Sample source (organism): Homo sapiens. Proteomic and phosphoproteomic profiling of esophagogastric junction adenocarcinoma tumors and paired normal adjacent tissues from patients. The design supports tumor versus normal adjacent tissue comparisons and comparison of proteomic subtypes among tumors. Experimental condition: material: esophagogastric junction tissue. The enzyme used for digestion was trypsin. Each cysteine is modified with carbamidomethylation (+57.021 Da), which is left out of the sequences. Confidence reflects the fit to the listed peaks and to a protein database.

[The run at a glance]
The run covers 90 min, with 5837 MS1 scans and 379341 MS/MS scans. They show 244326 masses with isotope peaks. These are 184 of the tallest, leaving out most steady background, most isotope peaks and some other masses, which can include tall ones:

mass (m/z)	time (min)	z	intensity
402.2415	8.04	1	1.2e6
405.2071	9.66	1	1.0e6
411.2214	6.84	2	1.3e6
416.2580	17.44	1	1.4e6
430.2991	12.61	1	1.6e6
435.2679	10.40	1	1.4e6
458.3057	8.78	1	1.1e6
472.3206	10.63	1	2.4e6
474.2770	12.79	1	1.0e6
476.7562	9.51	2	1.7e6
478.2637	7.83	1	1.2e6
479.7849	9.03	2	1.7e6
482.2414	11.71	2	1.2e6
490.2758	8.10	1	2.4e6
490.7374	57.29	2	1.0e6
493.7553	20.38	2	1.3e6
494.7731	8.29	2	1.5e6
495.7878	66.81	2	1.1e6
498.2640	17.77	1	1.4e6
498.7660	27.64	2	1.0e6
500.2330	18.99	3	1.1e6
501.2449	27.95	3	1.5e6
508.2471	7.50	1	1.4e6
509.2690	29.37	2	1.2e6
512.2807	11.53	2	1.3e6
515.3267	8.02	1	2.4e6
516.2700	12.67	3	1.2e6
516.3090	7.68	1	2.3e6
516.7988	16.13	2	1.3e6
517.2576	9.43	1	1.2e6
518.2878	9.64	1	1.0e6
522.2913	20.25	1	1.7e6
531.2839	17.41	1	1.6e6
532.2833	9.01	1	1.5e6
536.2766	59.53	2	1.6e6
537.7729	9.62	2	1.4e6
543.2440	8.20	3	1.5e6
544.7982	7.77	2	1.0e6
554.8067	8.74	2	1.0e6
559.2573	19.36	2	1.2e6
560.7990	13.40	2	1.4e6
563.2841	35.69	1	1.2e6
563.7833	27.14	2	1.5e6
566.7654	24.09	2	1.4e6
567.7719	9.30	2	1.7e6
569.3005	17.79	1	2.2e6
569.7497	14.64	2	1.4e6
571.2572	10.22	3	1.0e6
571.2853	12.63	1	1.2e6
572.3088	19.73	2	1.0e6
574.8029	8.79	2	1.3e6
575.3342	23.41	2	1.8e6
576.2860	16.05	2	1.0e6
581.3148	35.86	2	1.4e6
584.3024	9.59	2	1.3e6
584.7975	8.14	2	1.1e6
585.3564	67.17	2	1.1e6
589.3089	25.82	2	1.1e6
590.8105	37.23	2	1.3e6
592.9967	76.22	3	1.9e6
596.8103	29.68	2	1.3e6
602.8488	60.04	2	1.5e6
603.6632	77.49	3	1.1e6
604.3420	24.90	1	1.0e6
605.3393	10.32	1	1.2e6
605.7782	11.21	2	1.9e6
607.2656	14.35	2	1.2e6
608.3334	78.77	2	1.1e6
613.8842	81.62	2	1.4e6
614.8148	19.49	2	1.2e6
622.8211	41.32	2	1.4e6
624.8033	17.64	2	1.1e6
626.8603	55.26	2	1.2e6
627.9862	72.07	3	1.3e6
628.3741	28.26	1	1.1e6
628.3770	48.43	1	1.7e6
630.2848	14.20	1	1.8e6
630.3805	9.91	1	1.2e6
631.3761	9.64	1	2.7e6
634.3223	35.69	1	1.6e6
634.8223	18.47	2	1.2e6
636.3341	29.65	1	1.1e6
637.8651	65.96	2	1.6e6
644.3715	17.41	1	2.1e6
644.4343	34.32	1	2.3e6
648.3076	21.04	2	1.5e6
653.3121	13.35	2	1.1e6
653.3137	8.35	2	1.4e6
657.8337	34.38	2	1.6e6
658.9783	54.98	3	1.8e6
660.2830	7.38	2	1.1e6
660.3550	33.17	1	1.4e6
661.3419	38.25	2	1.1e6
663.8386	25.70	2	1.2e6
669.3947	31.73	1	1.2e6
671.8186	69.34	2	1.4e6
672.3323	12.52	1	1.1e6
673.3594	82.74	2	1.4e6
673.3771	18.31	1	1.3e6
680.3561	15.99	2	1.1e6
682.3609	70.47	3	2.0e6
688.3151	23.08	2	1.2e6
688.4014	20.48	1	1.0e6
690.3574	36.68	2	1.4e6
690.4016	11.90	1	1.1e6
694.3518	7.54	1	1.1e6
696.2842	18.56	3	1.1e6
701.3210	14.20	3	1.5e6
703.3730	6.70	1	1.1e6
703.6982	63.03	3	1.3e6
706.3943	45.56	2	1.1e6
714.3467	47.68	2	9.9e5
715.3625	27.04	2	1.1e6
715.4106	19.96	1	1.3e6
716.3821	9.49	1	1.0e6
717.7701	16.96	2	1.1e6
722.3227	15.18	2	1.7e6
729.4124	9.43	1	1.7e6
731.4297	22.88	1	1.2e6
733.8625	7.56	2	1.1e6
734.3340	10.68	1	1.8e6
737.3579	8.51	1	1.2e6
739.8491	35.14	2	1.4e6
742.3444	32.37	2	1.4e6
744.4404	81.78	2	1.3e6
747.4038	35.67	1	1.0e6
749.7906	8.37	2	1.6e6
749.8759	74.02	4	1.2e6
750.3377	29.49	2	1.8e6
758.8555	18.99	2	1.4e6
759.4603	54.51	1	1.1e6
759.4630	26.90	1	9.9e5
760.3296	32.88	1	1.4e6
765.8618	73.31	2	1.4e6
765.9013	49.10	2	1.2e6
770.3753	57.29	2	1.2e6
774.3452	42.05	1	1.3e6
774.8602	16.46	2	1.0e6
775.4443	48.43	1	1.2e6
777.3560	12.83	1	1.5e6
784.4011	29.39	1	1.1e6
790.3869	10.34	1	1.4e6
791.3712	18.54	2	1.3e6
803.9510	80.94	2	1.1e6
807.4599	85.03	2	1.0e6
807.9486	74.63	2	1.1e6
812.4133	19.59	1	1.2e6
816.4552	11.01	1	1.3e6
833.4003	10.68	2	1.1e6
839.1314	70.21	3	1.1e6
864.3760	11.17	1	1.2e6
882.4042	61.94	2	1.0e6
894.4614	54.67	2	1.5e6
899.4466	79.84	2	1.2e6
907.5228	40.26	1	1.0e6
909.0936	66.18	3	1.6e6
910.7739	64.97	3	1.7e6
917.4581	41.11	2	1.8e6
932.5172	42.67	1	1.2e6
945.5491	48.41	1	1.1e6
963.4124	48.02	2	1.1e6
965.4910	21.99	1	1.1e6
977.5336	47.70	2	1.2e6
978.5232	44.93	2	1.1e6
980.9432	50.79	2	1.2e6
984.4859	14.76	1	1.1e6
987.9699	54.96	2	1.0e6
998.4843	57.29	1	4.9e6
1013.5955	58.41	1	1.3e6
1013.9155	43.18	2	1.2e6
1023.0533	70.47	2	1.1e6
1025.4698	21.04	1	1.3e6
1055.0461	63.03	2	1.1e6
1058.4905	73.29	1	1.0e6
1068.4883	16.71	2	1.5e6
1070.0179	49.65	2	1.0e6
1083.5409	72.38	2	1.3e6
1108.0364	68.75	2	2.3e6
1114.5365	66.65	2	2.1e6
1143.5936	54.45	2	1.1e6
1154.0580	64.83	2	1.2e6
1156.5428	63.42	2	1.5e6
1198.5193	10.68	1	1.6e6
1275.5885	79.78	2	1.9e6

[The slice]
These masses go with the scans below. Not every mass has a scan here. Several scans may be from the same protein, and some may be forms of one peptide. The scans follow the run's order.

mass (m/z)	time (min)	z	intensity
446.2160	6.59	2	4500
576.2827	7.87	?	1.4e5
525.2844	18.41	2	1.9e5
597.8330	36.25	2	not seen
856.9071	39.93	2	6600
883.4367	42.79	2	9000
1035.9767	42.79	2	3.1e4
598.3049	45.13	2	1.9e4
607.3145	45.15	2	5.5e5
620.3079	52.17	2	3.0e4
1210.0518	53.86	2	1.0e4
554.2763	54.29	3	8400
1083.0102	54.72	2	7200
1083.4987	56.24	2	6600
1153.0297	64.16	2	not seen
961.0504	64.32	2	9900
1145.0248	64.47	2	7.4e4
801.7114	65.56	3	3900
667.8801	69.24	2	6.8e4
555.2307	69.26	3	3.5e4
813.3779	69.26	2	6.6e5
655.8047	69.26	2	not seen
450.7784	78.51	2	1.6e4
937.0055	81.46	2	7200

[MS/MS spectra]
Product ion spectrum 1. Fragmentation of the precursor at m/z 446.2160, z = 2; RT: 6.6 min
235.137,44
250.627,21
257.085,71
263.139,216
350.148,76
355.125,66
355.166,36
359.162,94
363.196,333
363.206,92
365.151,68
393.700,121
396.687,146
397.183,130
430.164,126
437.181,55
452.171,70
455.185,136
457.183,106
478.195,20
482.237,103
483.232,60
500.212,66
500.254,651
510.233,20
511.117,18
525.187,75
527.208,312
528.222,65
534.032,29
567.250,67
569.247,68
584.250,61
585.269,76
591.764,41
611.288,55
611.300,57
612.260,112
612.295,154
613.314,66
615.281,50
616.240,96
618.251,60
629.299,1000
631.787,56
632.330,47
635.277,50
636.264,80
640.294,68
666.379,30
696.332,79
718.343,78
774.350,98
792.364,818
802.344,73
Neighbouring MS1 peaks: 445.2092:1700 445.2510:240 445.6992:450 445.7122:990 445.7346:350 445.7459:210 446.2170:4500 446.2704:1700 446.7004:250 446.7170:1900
Best match: VYEHTSR
Reliability: 0.99
From: Transcriptional regulator ATRX (ATRX, P46100)
Peak identities: y4 2+ (250.627) | b2 (263.139) | b6 2+ (359.162) | y3 (363.196) | y6 2+ (396.687) | int. EHTS (455.185) | y4-NH3 (483.232) | y4 (500.254) | y5-H2O (611.288) | y5 (629.299) | y6-H2O (774.350) | y6 (792.364)

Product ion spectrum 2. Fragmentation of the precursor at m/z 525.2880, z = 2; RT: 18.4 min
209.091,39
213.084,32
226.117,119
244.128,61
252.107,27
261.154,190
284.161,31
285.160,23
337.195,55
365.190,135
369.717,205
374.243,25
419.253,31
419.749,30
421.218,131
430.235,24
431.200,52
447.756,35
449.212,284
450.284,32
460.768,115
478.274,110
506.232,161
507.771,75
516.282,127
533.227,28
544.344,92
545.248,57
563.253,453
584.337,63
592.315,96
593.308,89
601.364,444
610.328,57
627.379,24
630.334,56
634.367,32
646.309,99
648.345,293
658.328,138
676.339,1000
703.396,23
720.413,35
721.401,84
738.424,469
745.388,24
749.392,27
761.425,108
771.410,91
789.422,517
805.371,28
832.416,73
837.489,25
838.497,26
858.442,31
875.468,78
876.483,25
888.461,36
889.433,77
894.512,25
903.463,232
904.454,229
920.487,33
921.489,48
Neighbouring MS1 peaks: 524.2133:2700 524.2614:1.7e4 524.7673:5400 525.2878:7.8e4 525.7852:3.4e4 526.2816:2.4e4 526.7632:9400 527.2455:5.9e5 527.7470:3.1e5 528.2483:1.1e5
Best match: [Delta:H(2)C(2)]-EGVHGGLINK
Reliability: 0.90
From: Profilin-1 (PFN1, P07737)
Peak identities: b2 (213.084) | y2-NH3 (244.128) | int. HGG (252.107) | y2 (261.154) | a3 (284.161) | int. HGGL (365.190) | y7 2+ (369.717) | y3 (374.243) | y8 2+ (419.253) | a4 (421.218) | b4-H2O (431.200) | y9 2+ (447.756) | b4 (449.212) | b5 (506.232) | p-H2O 2+ (516.282) | y5 (544.344) | b6-H2O (545.248) | b6 (563.253) | y6-NH3 (584.337) | y6 (601.364) | a7 (648.345) | b7-H2O (658.328) | b7 (676.339) | y7-NH3 (721.401) | y7 (738.424) | a8 (761.425) | b8-H2O (771.410) | b8 (789.422) | y8 (837.489) | y8 iso1 (838.497) | a9 (875.468) | y9 (894.512) | b9 (903.463)

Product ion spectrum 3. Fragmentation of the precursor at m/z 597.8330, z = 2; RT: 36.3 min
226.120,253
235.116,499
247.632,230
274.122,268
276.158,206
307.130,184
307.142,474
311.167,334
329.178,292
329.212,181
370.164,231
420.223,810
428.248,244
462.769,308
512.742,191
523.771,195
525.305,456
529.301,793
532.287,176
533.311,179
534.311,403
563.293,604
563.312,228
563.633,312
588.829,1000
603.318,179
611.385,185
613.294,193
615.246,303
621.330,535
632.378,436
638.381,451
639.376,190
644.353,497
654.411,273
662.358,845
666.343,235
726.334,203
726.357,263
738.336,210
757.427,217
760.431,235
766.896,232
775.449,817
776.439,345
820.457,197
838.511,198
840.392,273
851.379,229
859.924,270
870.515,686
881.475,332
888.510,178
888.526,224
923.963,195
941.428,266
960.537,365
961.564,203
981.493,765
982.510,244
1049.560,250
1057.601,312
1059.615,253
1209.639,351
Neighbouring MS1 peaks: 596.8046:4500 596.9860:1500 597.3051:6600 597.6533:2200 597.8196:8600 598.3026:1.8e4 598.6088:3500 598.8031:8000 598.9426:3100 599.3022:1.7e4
Best match: HPSLQVLICK
Reliability: 0.99
From: Transcriptional regulator ATRX (ATRX, P46100)
Peak identities: b2 (235.116) | int. IC (274.122) | y2 (307.142) | int. SLQ-H2O (311.167) | int. SLQ (329.178) | y3 (420.223) | int. SLQV (428.248) | y9 2+ (529.301) | y4 (533.311) | b5 (563.293) | p-H2O 2+ (588.829) | y5 (632.378) | int. PSLQVL (638.381) | b6-H2O (644.353) | b6 (662.358) | b7-H2O (757.427) | y6 (760.431) | b7 (775.449) | b8-H2O (870.515) | b8 (888.526) | y8 (960.537) | y9 (1057.601)

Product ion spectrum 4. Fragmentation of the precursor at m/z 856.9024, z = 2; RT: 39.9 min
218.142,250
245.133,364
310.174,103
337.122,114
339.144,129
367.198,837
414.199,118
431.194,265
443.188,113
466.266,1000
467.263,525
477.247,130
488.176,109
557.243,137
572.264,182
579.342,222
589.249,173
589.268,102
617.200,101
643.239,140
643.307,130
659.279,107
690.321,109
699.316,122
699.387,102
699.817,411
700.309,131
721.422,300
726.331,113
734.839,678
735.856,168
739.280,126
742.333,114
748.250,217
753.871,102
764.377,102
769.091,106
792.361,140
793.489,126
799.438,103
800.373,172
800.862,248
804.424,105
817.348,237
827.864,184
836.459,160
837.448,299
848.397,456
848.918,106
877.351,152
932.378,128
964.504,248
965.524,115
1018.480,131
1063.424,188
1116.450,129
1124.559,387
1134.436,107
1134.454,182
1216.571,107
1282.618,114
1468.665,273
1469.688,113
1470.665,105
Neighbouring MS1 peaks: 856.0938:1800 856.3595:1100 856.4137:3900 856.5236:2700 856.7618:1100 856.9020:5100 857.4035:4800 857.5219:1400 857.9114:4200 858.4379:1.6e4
Best match: LMADGTCQDAAIVGYK
Reliability: 0.99
From: Profilin-1 (PFN1, P07737)
Peak identities: b2 (245.133) | y2 (310.174) | y3 (367.198) | b4 (431.194) | y4 (466.266) | y5 (579.342) | b6 (589.268) | y13-H2O 2+ (690.321) | y13 2+ (699.316) | y7 (721.422) | y14-NH3 2+ (726.331) | y14 2+ (734.839) | y15 2+ (800.373) | y8 (836.459) | p-NH3 2+ (848.397) | b8 (877.351) | y9 (964.504) | b10 (1063.424) | b11-H2O (1116.450) | y10 (1124.559) | b11 (1134.454) | y12 (1282.618) | y14 (1468.665)

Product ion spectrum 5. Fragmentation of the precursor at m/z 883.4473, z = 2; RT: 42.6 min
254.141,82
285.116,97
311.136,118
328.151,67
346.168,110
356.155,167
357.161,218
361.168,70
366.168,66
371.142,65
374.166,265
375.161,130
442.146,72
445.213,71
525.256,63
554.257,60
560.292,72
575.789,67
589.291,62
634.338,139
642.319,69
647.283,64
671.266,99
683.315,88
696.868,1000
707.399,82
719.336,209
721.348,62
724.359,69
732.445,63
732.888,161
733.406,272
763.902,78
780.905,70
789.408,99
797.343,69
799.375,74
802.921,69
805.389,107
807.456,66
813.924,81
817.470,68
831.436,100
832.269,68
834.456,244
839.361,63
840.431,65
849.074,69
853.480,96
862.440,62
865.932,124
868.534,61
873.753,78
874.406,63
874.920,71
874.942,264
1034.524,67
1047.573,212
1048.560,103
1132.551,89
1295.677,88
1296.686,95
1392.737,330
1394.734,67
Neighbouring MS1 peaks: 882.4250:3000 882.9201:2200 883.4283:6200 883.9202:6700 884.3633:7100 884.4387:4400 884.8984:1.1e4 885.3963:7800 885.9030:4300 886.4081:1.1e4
Best match: STGGAPTFNVTVTK[Acetyl]TDK
Reliability: 0.35
Competing matches: other (confidence 0.65)
From: Profilin-1 (PFN1, P07737), if the peptide is right
Peak identities: b4-H2O (285.116) | a5 (346.168) | b5-H2O (356.155) | b5 (374.166) | b7-H2O (554.257) | y5 (634.338) | y12 2+ (696.868) | b8 (719.336) | y6 (733.406) | y15-NH3 2+ (780.905) | y15 2+ (789.408) | y7 (834.456) | p-NH3 2+ (874.942) | y9 (1047.573) | b12 (1132.551) | y11 (1295.677) | y11 iso1 (1296.686) | y12 (1392.737)

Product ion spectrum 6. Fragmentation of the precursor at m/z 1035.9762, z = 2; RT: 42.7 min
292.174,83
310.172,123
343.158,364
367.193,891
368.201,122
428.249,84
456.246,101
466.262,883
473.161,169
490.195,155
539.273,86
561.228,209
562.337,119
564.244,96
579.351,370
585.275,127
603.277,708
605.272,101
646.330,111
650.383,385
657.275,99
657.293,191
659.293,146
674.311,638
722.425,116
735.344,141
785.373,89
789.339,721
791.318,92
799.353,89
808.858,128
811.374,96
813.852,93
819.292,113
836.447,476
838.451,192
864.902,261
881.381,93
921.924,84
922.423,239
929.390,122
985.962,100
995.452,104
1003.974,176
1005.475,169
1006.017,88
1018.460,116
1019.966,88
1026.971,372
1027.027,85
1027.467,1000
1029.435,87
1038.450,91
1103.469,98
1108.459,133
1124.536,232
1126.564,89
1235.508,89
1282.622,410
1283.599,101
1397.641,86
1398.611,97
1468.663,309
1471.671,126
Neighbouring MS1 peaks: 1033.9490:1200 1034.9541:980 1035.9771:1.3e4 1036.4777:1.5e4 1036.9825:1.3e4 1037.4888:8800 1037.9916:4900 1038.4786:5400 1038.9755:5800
Relative to scan 4, the neutral mass is about 358.15 Da heavier. The peaks in common include that scan's y2, y3, y4, y5, y8, y10, y12 and y14. Moved by the same mass: scan 4's b2 to 603.277 (b5 here), b4 to 789.339 (b7 here), b8 to 1235.508 (b11 here).
Best match: IDNLM[Oxidation]ADGTCQDAAIVGYK
Reliability: 0.99
From: Profilin-1 (PFN1, P07737)
Peak identities: y2 (310.172) | b3 (343.158) | y3 (367.193) | a4 (428.249) | b4 (456.246) | y4 (466.262) | int. DNLM[Oxidation] (490.195) | y5 (579.351) | b5-H2O (585.275) | b5 (603.277) | y6 (650.383) | b6-NH3 (657.293) | b6 (674.311) | b7 (789.339) | y15-H2O 2+ (799.353) | y8 (836.447) | y16 2+ (864.902) | y17 2+ (921.924) | b9-H2O (929.390) | p-CH4SO 2+ (1003.974) | p-H2O 2+ (1026.971) | p-NH3 2+ (1027.467) | y10 (1124.536) | b11 (1235.508) | y12 (1282.622) | y13 (1397.641) | y14 (1468.663)

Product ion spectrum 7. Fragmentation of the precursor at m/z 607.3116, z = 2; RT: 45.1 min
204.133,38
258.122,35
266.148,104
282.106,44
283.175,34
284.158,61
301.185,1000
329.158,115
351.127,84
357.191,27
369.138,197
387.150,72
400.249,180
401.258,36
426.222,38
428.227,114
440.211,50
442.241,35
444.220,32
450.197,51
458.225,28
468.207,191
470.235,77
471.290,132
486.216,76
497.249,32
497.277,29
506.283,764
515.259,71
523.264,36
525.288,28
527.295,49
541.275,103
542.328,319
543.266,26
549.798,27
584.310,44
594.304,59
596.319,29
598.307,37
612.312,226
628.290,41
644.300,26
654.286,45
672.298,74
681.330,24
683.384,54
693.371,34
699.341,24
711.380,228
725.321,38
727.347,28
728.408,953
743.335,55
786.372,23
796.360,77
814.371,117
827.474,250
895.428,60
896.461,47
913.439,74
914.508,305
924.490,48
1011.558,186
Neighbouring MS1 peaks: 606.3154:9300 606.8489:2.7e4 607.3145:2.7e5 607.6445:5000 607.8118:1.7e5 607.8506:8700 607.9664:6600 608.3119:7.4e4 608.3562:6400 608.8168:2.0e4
Best match: DSPSVWAAVPGK
Reliability: 0.99
From: Profilin-1 (PFN1, P07737)
Peak identities: y2 (204.133) | int. WA (258.122) | b3-H2O (282.106) | y3-H2O (283.175) | y3-NH3 (284.158) | y3 (301.185) | int. WAA (329.158) | int. VWA (357.191) | b4-H2O (369.138) | b4 (387.150) | y4 (400.249) | int. VWAA (428.227) | int. SVWA (444.220) | a5 (458.225) | b5-H2O (468.207) | int. PSVW (470.235) | y5 (471.290) | b5 (486.216) | y10-H2O 2+ (497.277) | y10 2+ (506.283) | int. PSVWA (541.275) | y6 (542.328) | y11 2+ (549.798) | p-H2O 2+ (598.307) | int. PSVWAA (612.312) | a6 (644.300) | b6-H2O (654.286) | b6 (672.298) | y7-NH3 (711.380) | b7-H2O (725.321) | y7 (728.408) | b7 (743.335) | a8 (786.372) | b8-H2O (796.360) | b8 (814.371) | y8 (827.474) | b9-H2O (895.428) | b9 (913.439) | y9 (914.508) | y10 (1011.558)

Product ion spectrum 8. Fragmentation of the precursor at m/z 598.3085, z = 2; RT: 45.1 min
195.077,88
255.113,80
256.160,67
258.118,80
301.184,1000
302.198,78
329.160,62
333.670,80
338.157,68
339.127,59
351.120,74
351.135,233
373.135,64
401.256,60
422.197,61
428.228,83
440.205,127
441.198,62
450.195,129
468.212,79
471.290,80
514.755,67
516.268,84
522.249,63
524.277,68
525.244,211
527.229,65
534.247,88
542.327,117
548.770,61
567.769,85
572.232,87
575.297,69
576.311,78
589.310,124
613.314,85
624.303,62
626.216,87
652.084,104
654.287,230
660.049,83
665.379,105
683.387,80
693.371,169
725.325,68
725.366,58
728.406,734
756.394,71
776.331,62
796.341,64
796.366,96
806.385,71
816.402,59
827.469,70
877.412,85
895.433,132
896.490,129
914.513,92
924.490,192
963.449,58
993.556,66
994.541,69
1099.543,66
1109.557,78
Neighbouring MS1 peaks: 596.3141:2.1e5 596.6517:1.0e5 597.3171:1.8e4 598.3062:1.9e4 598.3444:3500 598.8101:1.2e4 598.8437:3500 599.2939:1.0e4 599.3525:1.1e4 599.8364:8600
Against scan 7, the neutral mass is about 18.01 Da lighter. Recurring here: that scan's y3, y5, y6, y7 and y8. Shifted by that mass: that scan's b5 to 468.212, b6 to 654.287, b7 to 725.325, b8 to 796.366, b9 to 895.433.
Best match: DSPS[Dehydrated]VWAAVPGK
Reliability: 0.55
Competing matches: D[Dehydrated]SPSVWAAVPGK (confidence 0.20); DS[Dehydrated]PSVWAAVPGK (confidence 0.15)
From: Profilin-1 (PFN1, P07737)
Peak identities, taking the likeliest candidate: y3 (301.184) | int. WAA (329.160) | b4-H2O (351.135) | int. VWAA (428.228) | b5-H2O (450.195) | b5 (468.212) | y5 (471.290) | y6 (542.327) | p-H2O 2+ (589.310) | b6 (654.287) | b7 (725.325) | y7 (728.406) | b8 (796.366) | y8 (827.469) | b9-H2O (877.412) | b9 (895.433) | y9 (896.490) | y10 (993.556)

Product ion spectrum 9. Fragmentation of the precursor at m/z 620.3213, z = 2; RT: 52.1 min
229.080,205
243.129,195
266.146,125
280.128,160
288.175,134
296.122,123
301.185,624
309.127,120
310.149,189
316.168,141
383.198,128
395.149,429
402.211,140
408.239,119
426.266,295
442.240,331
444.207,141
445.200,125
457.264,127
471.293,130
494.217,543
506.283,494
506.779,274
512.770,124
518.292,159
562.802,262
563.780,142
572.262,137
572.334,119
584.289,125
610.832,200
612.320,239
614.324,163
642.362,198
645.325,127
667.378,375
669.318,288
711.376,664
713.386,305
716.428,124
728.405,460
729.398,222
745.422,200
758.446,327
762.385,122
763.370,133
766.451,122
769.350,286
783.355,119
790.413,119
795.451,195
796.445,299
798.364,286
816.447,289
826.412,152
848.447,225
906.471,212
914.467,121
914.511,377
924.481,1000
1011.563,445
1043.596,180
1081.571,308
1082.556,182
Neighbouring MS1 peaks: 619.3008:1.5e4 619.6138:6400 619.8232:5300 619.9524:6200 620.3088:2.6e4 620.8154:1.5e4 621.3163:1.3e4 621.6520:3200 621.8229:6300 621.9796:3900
Best match: [Delta:H(2)C(2)]-DSPSVWAAVPGK
Reliability: 0.40
Competing matches: other (confidence 0.60)
From: Profilin-1 (PFN1, P07737), if the peptide is right
Peak identities: b2 (229.080) | y3 (301.185) | b4-H2O (395.149) | y5 (471.293) | b5-H2O (494.217) | y10 2+ (506.283) | y7-NH3 (711.376) | y7 (728.405) | b7 (769.350) | y9 (914.511) | y10 (1011.563) | y11-NH3 (1081.571)

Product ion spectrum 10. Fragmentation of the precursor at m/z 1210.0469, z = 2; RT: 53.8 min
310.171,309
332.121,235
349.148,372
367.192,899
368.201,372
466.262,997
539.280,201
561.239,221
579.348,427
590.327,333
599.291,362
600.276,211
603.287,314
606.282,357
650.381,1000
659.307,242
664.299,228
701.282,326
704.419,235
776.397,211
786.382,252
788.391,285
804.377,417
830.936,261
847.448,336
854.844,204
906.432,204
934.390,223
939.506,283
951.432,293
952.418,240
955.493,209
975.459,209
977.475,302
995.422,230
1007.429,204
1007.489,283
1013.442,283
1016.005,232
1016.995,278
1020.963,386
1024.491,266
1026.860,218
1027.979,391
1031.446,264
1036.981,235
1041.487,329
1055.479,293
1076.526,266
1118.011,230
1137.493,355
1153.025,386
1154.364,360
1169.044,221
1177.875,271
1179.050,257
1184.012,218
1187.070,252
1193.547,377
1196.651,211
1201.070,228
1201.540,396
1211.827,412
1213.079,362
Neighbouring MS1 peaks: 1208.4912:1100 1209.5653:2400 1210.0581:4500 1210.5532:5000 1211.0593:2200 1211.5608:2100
Compared with scan 6, this peptide measures about 348.14 Da heavier. Recurring here: that scan's y2, y3, y4, y5 and y6. Moved by the same mass: that scan's b4 to 804.377 (b7 here), b5 to 951.432 (b8 here), b7 to 1137.493 (b10 here).
Best match: NAYIDNLM[Oxidation]ADGTCQDAAIVGYK
Reliability: 0.90
From: Profilin-1 (PFN1, P07737)
Peak identities: y2 (310.171) | b3-NH3 (332.121) | b3 (349.148) | y3 (367.192) | y4 (466.262) | y5 (579.348) | y6 (650.381) | b7-H2O (786.382) | b7 (804.377) | b8-NH3 (934.390) | b8 (951.432) | b10 (1137.493) | y21 2+ (1153.025) | p-NH3 2+ (1201.540)

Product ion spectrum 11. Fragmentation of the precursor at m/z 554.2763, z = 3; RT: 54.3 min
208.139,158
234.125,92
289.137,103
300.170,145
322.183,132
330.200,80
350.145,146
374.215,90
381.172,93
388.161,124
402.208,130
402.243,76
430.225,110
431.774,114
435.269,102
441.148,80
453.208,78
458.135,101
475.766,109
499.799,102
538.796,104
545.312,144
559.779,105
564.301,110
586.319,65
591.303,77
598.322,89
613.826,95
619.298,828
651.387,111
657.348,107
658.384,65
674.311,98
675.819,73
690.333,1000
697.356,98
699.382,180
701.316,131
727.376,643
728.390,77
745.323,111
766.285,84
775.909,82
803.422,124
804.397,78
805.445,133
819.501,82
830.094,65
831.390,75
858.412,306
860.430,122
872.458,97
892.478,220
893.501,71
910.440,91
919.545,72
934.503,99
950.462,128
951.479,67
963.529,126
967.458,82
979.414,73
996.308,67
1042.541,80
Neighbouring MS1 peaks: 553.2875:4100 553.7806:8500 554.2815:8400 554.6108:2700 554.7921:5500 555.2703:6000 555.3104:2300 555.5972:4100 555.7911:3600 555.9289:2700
Best match: AHILYEMLAGCVQR
Reliability: 0.99
From: Transcriptional regulator ATRX (ATRX, P46100)
Peak identities: b3 (322.183) | int. CVQ (388.161) | y7 2+ (402.208) | y3 (402.243) | b4 (435.269) | y5 (619.298) | y6 (690.333) | a6 (699.382) | b6 (727.376) | y7 (803.422) | b7 (858.412) | b9 (1042.541)

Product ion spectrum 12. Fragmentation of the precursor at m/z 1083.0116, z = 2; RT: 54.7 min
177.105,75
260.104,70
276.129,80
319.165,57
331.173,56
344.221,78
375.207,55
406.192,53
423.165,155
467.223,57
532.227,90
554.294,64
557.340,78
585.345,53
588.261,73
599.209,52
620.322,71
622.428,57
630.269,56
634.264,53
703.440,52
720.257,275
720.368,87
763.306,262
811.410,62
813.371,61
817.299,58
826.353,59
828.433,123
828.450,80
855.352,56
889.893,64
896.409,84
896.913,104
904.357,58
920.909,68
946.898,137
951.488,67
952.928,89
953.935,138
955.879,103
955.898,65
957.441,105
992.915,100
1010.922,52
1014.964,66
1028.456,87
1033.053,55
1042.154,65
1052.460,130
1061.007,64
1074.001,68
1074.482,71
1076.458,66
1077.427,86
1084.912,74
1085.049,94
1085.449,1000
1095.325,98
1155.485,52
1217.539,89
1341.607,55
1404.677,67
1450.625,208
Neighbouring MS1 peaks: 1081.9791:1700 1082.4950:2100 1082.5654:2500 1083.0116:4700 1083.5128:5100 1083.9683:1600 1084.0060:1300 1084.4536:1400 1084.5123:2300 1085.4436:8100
Best match: FINPIQNGQCADSTMVDVR
Reliability: 0.60
Competing matches: other (confidence 0.40)
From: Transcriptional regulator ATRX (ATRX, P46100), if the peptide is right
Peak identities: b3 (375.207) | b5 (585.345) | y6 (720.368) | y17 2+ (952.928) | p-H2O 2+ (1074.001) | p-NH3 2+ (1074.482) | b12-NH3 (1341.607)

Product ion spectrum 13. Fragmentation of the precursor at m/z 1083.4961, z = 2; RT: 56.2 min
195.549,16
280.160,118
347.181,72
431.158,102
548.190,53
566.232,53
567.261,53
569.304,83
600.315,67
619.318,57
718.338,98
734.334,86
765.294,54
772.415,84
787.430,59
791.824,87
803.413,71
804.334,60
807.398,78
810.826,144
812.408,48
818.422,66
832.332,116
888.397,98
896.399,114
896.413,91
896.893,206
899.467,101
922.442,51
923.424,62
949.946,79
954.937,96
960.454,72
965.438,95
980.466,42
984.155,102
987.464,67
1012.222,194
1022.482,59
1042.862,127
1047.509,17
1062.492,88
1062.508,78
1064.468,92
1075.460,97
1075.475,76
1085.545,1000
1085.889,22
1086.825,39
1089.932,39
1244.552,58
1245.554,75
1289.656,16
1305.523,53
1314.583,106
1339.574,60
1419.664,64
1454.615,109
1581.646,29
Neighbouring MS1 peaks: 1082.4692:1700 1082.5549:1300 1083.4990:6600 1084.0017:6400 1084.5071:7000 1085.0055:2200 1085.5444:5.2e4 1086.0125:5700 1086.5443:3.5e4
Best match: FINPIQN[Deamidated]GQCADSTMVDVR
Reliability: 0.40
Competing matches: FINPIQNGQ[Deamidated]CADSTMVDVR (confidence 0.15); other (confidence 0.45)
From: Transcriptional regulator ATRX (ATRX, P46100), if the peptide is right
Peak identities, taking the likeliest candidate: y5 (619.318) | y7 (807.398) | y16 2+ (896.399) | y16 2+ iso1 (896.893) | b11 (1244.552) | b11 iso1 (1245.554) | y14 (1581.646)

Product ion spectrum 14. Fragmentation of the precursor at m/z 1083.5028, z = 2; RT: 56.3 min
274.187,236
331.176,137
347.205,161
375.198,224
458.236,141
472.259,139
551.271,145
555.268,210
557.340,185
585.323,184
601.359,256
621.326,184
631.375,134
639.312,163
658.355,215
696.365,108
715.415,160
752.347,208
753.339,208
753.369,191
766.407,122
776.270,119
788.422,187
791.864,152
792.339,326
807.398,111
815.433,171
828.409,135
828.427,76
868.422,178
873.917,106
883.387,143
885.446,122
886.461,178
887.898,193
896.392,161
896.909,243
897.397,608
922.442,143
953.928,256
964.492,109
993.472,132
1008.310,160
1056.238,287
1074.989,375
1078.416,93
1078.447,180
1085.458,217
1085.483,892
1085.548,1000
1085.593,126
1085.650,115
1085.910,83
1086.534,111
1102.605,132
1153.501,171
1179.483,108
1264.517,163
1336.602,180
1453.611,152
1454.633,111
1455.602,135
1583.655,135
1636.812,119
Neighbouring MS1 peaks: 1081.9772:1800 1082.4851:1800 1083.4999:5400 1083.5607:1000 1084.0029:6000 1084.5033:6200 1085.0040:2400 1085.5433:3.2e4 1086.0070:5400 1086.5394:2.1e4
Best match: FINPIQN[Deamidated]GQCADSTMVDVR
Reliability: 0.98
From: Transcriptional regulator ATRX (ATRX, P46100)
Peak identities: y2 (274.187) | a3 (347.205) | b3 (375.198) | b4 (472.259) | int. PIQN[Deamidated]GQ (639.312) | b6-NH3 (696.365) | y7 (807.398) | b7 (828.427) | b8-NH3 (868.422) | b8 (885.446) | y16-NH3 2+ (887.898) | y16 2+ (896.392) | y8 (922.442) | y9 (993.472) | p-NH3 2+ (1074.989) | y10 (1153.501) | y11-NH3 (1264.517) | y13 (1453.611)

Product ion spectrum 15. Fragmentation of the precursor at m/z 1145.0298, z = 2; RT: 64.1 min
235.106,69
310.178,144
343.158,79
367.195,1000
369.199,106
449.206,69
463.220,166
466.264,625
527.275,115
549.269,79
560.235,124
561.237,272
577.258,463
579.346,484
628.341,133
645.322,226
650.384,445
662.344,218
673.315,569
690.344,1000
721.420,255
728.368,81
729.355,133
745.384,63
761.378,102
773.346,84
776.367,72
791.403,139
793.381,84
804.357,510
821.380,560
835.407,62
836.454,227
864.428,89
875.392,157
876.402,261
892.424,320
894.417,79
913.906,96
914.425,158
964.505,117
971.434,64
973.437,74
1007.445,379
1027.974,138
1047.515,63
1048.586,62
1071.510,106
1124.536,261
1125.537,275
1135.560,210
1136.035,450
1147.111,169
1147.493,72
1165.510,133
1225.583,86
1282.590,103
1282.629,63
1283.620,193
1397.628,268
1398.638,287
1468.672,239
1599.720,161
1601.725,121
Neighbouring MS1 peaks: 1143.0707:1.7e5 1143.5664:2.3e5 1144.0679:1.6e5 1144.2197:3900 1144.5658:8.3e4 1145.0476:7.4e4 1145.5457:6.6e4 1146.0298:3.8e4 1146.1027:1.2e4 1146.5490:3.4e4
Relative to scan 4, the neutral mass is about 576.25 Da heavier. Shared peaks include scan 4's y3, y4, y5, y7, y8, y9, y10 and y14. Shifted by that mass: scan 4's b2 to 821.380 (b7 here), b4 to 1007.445 (b9 here), b6 to 1165.510 (b11 here).
Best match: AYIDNLMADGTCQDAAIVGYK
Reliability: 0.99
From: Profilin-1 (PFN1, P07737)
Peak identities: b2 (235.106) | y2 (310.178) | int. IDN (343.158) | y3 (367.195) | b4 (463.220) | y4 (466.264) | b5-NH3 (560.235) | b5 (577.258) | y5 (579.346) | y6 (650.384) | a6 (662.344) | b6-NH3 (673.315) | b6 (690.344) | y7 (721.420) | b7-NH3 (804.357) | b7 (821.380) | y8 (836.454) | a8 (864.428) | b8-NH3 (875.392) | b8 (892.424) | y9 (964.505) | y18 2+ (971.434) | b9 (1007.445) | y19 2+ (1027.974) | y10 (1124.536) | y10 iso1 (1125.537) | b11-H2O (1147.493) | b11 (1165.510) | y11 (1225.583) | y13 (1397.628) | y13 iso1 (1398.638) | y14 (1468.672) | y15 (1599.720)

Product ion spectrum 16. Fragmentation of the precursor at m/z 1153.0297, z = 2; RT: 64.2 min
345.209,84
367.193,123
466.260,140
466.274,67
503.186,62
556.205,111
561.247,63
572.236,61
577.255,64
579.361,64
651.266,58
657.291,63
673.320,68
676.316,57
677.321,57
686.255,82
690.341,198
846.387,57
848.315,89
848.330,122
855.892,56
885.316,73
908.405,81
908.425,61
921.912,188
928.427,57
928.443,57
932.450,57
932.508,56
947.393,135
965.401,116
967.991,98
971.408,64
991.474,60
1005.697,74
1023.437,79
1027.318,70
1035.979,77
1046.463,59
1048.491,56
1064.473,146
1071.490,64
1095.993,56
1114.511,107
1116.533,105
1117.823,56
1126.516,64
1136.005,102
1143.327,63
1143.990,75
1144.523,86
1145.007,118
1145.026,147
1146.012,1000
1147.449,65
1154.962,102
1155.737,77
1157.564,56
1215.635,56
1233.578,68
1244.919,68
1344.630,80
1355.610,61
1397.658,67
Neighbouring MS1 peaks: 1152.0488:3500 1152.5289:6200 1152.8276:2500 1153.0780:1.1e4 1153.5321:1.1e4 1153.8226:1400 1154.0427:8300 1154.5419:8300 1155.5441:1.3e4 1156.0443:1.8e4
Against scan 15, this peptide measures about 16.00 Da heavier. The peaks in common include that scan's b5, b6, y3, y4 and y13. Moved by the same mass, divided by the ion's charge: that scan's b8 to 908.425, b9 to 1023.437, y19 2+ to 1035.979.
Best match: AYIDNLM[Oxidation]ADGTCQDAAIVGYK
Reliability: 0.90
From: Profilin-1 (PFN1, P07737)
Peak identities: y3 (367.193) | y4 (466.260) | b5 (577.255) | y5 (579.361) | b6-NH3 (673.320) | b6 (690.341) | y16-H2O 2+ (855.892) | b8 (908.425) | y17 2+ (921.912) | b9 (1023.437) | y19 2+ (1035.979) | p-NH3 2+ (1144.523) | p-NH3 2+ iso1 (1145.026) | y13 (1397.658)

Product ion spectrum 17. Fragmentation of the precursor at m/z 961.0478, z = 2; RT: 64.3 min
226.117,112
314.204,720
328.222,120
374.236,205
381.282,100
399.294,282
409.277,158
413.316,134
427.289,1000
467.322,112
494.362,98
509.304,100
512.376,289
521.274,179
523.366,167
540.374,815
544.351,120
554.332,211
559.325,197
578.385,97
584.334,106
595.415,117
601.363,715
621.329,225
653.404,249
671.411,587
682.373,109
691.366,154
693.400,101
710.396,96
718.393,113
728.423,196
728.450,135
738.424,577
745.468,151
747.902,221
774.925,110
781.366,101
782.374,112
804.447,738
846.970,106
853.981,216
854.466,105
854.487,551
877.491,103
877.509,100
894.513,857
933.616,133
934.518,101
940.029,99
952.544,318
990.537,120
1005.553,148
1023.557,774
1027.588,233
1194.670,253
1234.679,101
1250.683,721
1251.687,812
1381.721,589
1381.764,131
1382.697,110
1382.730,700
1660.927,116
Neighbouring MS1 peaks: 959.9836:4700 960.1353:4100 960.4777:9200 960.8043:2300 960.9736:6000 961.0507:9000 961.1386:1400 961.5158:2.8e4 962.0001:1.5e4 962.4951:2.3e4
Against scan 2, the neutral mass is about 871.52 Da heavier. Shared peaks include scan 2's y3, y5, y6, y7 and y9. Moved by the same mass: that scan's b8 to 1660.927 (b16 here).
Best match: TLVLLMGK[Acetyl]EGVHGGLINK
Reliability: 0.90
From: Profilin-1 (PFN1, P07737)
Peak identities: b3 (314.204) | y3 (374.236) | a4 (399.294) | b4-H2O (409.277) | b4 (427.289) | a5 (512.376) | b5 (540.374) | y5 (544.351) | y6-NH3 (584.334) | y6 (601.363) | b6-H2O (653.404) | b6 (671.411) | y13 2+ (691.366) | y7 (738.424) | y14 2+ (747.902) | y15 2+ (804.447) | y16 2+ (853.981) | y9-NH3 (877.491) | y9 (894.513) | p-NH3 2+ (952.544) | y10-H2O (1005.553) | y10 (1023.557) | b9 (1027.588) | y12 (1250.683) | y12 iso1 (1251.687) | y13 (1381.721) | y13 iso1 (1382.730) | b16 (1660.927)

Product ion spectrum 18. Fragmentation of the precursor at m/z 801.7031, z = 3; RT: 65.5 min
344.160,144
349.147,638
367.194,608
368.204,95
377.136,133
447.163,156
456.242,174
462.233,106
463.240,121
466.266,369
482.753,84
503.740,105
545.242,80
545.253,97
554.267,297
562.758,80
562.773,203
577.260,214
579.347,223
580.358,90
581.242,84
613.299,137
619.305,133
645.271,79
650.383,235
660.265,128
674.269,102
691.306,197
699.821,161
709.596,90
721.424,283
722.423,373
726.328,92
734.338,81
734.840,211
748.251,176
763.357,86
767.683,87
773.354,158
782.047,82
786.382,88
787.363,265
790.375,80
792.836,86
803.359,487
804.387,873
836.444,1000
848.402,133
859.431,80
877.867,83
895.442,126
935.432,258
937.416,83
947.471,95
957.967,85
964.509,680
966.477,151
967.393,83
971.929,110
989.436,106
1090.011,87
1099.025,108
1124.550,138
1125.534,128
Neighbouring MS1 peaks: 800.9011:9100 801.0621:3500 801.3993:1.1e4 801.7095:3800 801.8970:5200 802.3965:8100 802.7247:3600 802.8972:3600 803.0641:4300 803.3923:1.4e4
Compared with scan 10, the neutral mass is about 15.99 Da lighter. Recurring here: scan 10's b3, b7, y3, y4, y5 and y6. Shifted by that mass: that scan's b8 to 935.432.
Best match: NAYIDNLMADGTCQDAAIVGYK
Reliability: 0.99
From: Profilin-1 (PFN1, P07737)
Peak identities: b3 (349.147) | y3 (367.194) | int. GTCQ (447.163) | int. IDNL (456.242) | b4 (462.233) | y4 (466.266) | y9 2+ (482.753) | y10-NH3 2+ (554.267) | y10 2+ (562.773) | b5 (577.260) | y5 (579.347) | y11 2+ (613.299) | y6 (650.383) | b6-NH3 (674.269) | b6 (691.306) | y7 (721.424) | y14-NH3 2+ (726.328) | y14 2+ (734.840) | b7-H2O (786.382) | b7-NH3 (787.363) | b7 (804.387) | y8 (836.444) | y16-NH3 2+ (848.402) | b8 (935.432) | y9-NH3 (947.471) | y9 (964.509) | b9-NH3 (989.436) | y10 (1124.550)

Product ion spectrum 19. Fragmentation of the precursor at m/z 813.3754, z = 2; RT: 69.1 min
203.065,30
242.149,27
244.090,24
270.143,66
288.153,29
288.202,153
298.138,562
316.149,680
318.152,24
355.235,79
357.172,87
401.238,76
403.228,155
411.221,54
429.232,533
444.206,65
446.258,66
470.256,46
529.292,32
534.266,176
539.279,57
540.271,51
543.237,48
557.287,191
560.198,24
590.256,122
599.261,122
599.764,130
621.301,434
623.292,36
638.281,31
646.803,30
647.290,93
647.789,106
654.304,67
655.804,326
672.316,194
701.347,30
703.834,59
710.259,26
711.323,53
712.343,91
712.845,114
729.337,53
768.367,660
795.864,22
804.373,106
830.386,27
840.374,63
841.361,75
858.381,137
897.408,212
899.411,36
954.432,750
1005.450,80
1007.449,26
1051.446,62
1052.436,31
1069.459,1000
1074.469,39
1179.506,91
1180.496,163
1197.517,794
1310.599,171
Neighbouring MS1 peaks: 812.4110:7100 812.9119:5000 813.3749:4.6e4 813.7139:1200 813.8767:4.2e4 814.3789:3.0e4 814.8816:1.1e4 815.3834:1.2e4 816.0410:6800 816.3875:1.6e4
Best match: DSLLQDGEFSMDLR
Reliability: 0.99
From: Profilin-1 (PFN1, P07737)
Peak identities: b2 (203.065) | int. LQ (242.149) | int. QD (244.090) | a3 (288.153) | y2 (288.202) | b3-H2O (298.138) | b3 (316.149) | int. LLQ (355.235) | int. LQD (357.172) | a4 (401.238) | y3 (403.228) | b4-H2O (411.221) | b4 (429.232) | int. LLQD (470.256) | a5 (529.292) | y4 (534.266) | b5-H2O (539.279) | b5 (557.287) | y10-H2O 2+ (590.256) | y10 2+ (599.261) | y10 2+ iso1 (599.764) | y5 (621.301) | y11-H2O 2+ (646.803) | y11-NH3 2+ (647.290) | y11-NH3 2+ iso1 (647.789) | b6-H2O (654.304) | y11 2+ (655.804) | b6 (672.316) | a7 (701.347) | y12-NH3 2+ (703.834) | b7-H2O (711.323) | y12 2+ (712.343) | y12 2+ iso1 (712.845) | b7 (729.337) | y6 (768.367) | p-H2O 2+ (804.373) | a8 (830.386) | b8-H2O (840.374) | b8-NH3 (841.361) | b8 (858.381) | y7 (897.408) | y8 (954.432) | b9 (1005.450) | y9-H2O (1051.446) | y9-NH3 (1052.436) | y9 (1069.459) | b10-H2O (1074.469) | y10-H2O (1179.506) | y10-NH3 (1180.496) | y10 (1197.517) | y11 (1310.599)

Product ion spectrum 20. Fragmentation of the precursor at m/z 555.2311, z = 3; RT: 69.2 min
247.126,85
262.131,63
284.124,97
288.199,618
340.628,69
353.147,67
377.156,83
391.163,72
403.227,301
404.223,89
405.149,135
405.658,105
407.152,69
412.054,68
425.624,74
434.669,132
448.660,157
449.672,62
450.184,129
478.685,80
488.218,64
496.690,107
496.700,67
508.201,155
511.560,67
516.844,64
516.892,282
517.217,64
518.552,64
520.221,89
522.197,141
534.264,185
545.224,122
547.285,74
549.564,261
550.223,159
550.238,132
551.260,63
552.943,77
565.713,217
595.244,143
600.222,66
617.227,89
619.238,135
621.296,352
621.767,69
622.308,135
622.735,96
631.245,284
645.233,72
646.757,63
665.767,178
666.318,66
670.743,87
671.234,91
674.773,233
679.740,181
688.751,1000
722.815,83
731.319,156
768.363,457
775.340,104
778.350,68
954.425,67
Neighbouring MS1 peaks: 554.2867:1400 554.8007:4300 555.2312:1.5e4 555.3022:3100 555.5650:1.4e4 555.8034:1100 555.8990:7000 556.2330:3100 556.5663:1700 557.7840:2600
Relative to scan 19, this peptide measures about 37.94 Da heavier. Shared peaks include scan 19's y2, y3, y4, y5 and y6. Moved by the same mass, divided by the ion's charge: scan 19's y11 2+ to 674.773, y12 2+ to 731.319.
Best match: DSLLQDGEFSMDLR with a calcium ion in place of two protons (+37.947 Da) (unlocalised)
Reliability: 0.90
From: Profilin-1 (PFN1, P07737)
Peak identities: y2 (288.199) | y3 (403.227) | y11 3+ (450.184) | y8 2+ (496.690) | y13 3+ (516.892) | y4 (534.264) | y5 (621.296) | y11-H2O 2+ (665.767) | y11 2+ (674.773) | y12 2+ (731.319) | y6 (768.363)

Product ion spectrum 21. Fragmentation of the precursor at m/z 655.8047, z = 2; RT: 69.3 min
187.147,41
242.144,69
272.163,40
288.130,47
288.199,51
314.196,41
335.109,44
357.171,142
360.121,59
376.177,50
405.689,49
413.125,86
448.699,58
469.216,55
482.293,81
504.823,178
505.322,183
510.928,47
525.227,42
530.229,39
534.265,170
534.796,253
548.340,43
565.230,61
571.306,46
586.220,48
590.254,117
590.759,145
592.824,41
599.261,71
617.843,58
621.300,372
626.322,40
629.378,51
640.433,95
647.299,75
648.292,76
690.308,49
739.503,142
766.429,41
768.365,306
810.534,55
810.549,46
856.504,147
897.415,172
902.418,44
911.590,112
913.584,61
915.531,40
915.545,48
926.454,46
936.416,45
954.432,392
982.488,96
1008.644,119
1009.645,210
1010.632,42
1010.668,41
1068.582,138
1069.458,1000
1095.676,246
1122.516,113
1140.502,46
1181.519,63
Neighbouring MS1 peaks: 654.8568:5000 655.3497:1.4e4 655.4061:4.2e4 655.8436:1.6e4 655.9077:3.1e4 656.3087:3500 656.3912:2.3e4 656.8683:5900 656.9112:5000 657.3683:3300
Against scan 19, the neutral mass is about 315.14 Da lighter. Shared peaks include scan 19's y2, y4, y5, y6, y7, y8, y9 and y10 2+. Moved by the same mass: scan 19's b6 to 357.171 (b3 here), b9 to 690.308 (b6 here).
Best match: LQDGEFSMDLR
Reliability: 0.99
From: Profilin-1 (PFN1, P07737)
Peak identities: y2 (288.199) | b3 (357.171) | y6-NH3 2+ (376.177) | y8-NH3 2+ (469.216) | b5-H2O (525.227) | y4 (534.265) | y10-H2O 2+ (590.254) | y10-NH3 2+ (590.759) | y10 2+ (599.261) | y5 (621.300) | p-NH3 2+ (647.299) | b6 (690.308) | y6 (768.365) | y7 (897.415) | y8-H2O (936.416) | y8 (954.432) | y9 (1069.458)

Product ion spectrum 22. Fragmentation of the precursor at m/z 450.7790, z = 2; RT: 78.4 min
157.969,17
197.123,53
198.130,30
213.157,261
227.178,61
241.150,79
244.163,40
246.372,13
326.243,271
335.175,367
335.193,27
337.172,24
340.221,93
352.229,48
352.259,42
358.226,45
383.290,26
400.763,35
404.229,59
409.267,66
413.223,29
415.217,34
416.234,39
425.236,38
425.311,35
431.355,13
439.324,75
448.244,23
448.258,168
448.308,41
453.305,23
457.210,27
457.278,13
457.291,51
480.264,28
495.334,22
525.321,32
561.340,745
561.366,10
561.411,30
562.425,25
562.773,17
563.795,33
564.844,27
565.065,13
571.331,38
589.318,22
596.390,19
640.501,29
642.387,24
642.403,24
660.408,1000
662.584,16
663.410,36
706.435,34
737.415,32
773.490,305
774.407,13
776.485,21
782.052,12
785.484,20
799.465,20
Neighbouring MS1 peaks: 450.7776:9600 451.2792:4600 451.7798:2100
Best match: [Delta:H(2)C(2)]-TLVLLMGK
Reliability: 0.80
Competing matches: other (confidence 0.20)
From: Profilin-1 (PFN1, P07737), if the peptide is right
Peak identities: a2 (213.157) | b2 (241.150) | int. LVL (326.243) | y3 (335.175) | b3 (340.221) | a4 (425.311) | int. LVLL (439.324) | y4 (448.258) | b4 (453.305) | y5 (561.340) | y6 (660.408) | y7 (773.490)

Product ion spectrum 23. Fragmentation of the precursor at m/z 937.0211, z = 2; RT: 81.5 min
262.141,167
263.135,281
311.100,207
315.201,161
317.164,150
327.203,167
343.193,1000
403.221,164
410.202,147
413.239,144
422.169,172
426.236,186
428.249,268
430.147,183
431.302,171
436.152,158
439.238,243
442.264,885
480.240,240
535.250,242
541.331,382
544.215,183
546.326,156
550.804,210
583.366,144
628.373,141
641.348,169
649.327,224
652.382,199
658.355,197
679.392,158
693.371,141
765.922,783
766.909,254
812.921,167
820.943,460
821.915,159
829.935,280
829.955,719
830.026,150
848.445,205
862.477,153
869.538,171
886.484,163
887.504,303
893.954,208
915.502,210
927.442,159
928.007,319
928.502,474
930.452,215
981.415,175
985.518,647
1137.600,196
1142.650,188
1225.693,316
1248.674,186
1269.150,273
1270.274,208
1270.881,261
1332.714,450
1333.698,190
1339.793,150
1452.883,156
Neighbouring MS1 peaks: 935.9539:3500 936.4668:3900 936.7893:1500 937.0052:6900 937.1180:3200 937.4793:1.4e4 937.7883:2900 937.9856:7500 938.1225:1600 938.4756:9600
Best match: TLQVVSFLHTVLLCDK
Reliability: 0.99
From: Transcriptional regulator ATRX (ATRX, P46100)
Peak identities: y2 (262.141) | a3 (315.201) | int. QVV (327.203) | b3 (343.193) | y3 (422.169) | b4 (442.264) | y4 (535.250) | b5 (541.331) | b6 (628.373) | y13 2+ (765.922) | y14-H2O 2+ (820.943) | y14 2+ (829.955) | y7 (848.445) | y15 2+ (886.484) | p-H2O 2+ (928.007) | p-NH3 2+ (928.502) | y8 (985.518) | b11 (1225.693) | y11 (1332.714)

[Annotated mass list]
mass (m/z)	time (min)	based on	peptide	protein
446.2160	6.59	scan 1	VYEHTSR	ATRX
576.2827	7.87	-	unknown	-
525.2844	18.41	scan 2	[Delta:H(2)C(2)]-EGVHGGLINK	PFN1
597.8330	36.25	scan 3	HPSLQVLICK	ATRX
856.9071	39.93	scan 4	LMADGTCQDAAIVGYK	PFN1
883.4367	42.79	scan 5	STGGAPTFNVTVTK[Acetyl]TDK (only a guess)	PFN1, if the peptide is right
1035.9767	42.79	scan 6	IDNLM[Oxidation]ADGTCQDAAIVGYK	PFN1
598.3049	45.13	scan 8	DSPS[Dehydrated]VWAAVPGK (site uncertain)	PFN1
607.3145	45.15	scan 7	DSPSVWAAVPGK	PFN1
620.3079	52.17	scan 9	[Delta:H(2)C(2)]-DSPSVWAAVPGK (only a guess)	PFN1, if the peptide is right
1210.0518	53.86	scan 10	NAYIDNLM[Oxidation]ADGTCQDAAIVGYK	PFN1
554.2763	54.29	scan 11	AHILYEMLAGCVQR	ATRX
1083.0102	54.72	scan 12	FINPIQNGQCADSTMVDVR (uncertain)	ATRX, if the peptide is right
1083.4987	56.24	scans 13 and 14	FINPIQN[Deamidated]GQCADSTMVDVR	ATRX
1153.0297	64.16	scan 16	AYIDNLM[Oxidation]ADGTCQDAAIVGYK	PFN1
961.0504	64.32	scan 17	TLVLLMGK[Acetyl]EGVHGGLINK	PFN1
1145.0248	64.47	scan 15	AYIDNLMADGTCQDAAIVGYK	PFN1
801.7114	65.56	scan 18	NAYIDNLMADGTCQDAAIVGYK	PFN1
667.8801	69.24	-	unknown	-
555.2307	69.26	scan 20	DSLLQDGEFSMDLR with a calcium ion in place of two protons (+37.947 Da); the site is not settled	PFN1
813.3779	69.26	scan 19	DSLLQDGEFSMDLR	PFN1
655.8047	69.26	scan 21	LQDGEFSMDLR	PFN1
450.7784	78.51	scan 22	[Delta:H(2)C(2)]-TLVLLMGK (uncertain)	PFN1, if the peptide is right
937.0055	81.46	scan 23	TLQVVSFLHTVLLCDK	ATRX

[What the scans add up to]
- Scans 1, 3, 11, 14 and 23: 5 peptides of Transcriptional regulator ATRX (ATRX, P46100). These scans cover residues 189-198, 308-314, 1601-1616, 1780-1798 and 1804-1817 of its 2492 residues. Scans 12 and 13 may belong here too.
- Scans 2, 4, 6, 7, 8, 10, 15, 16, 17, 18, 19, 20 and 21: 9 peptides of Profilin-1 (PFN1, P07737). These scans cover residues 5-38, 76-89 and 109-126 of its 140 residues. Scans 5, 9 and 22 may belong here too.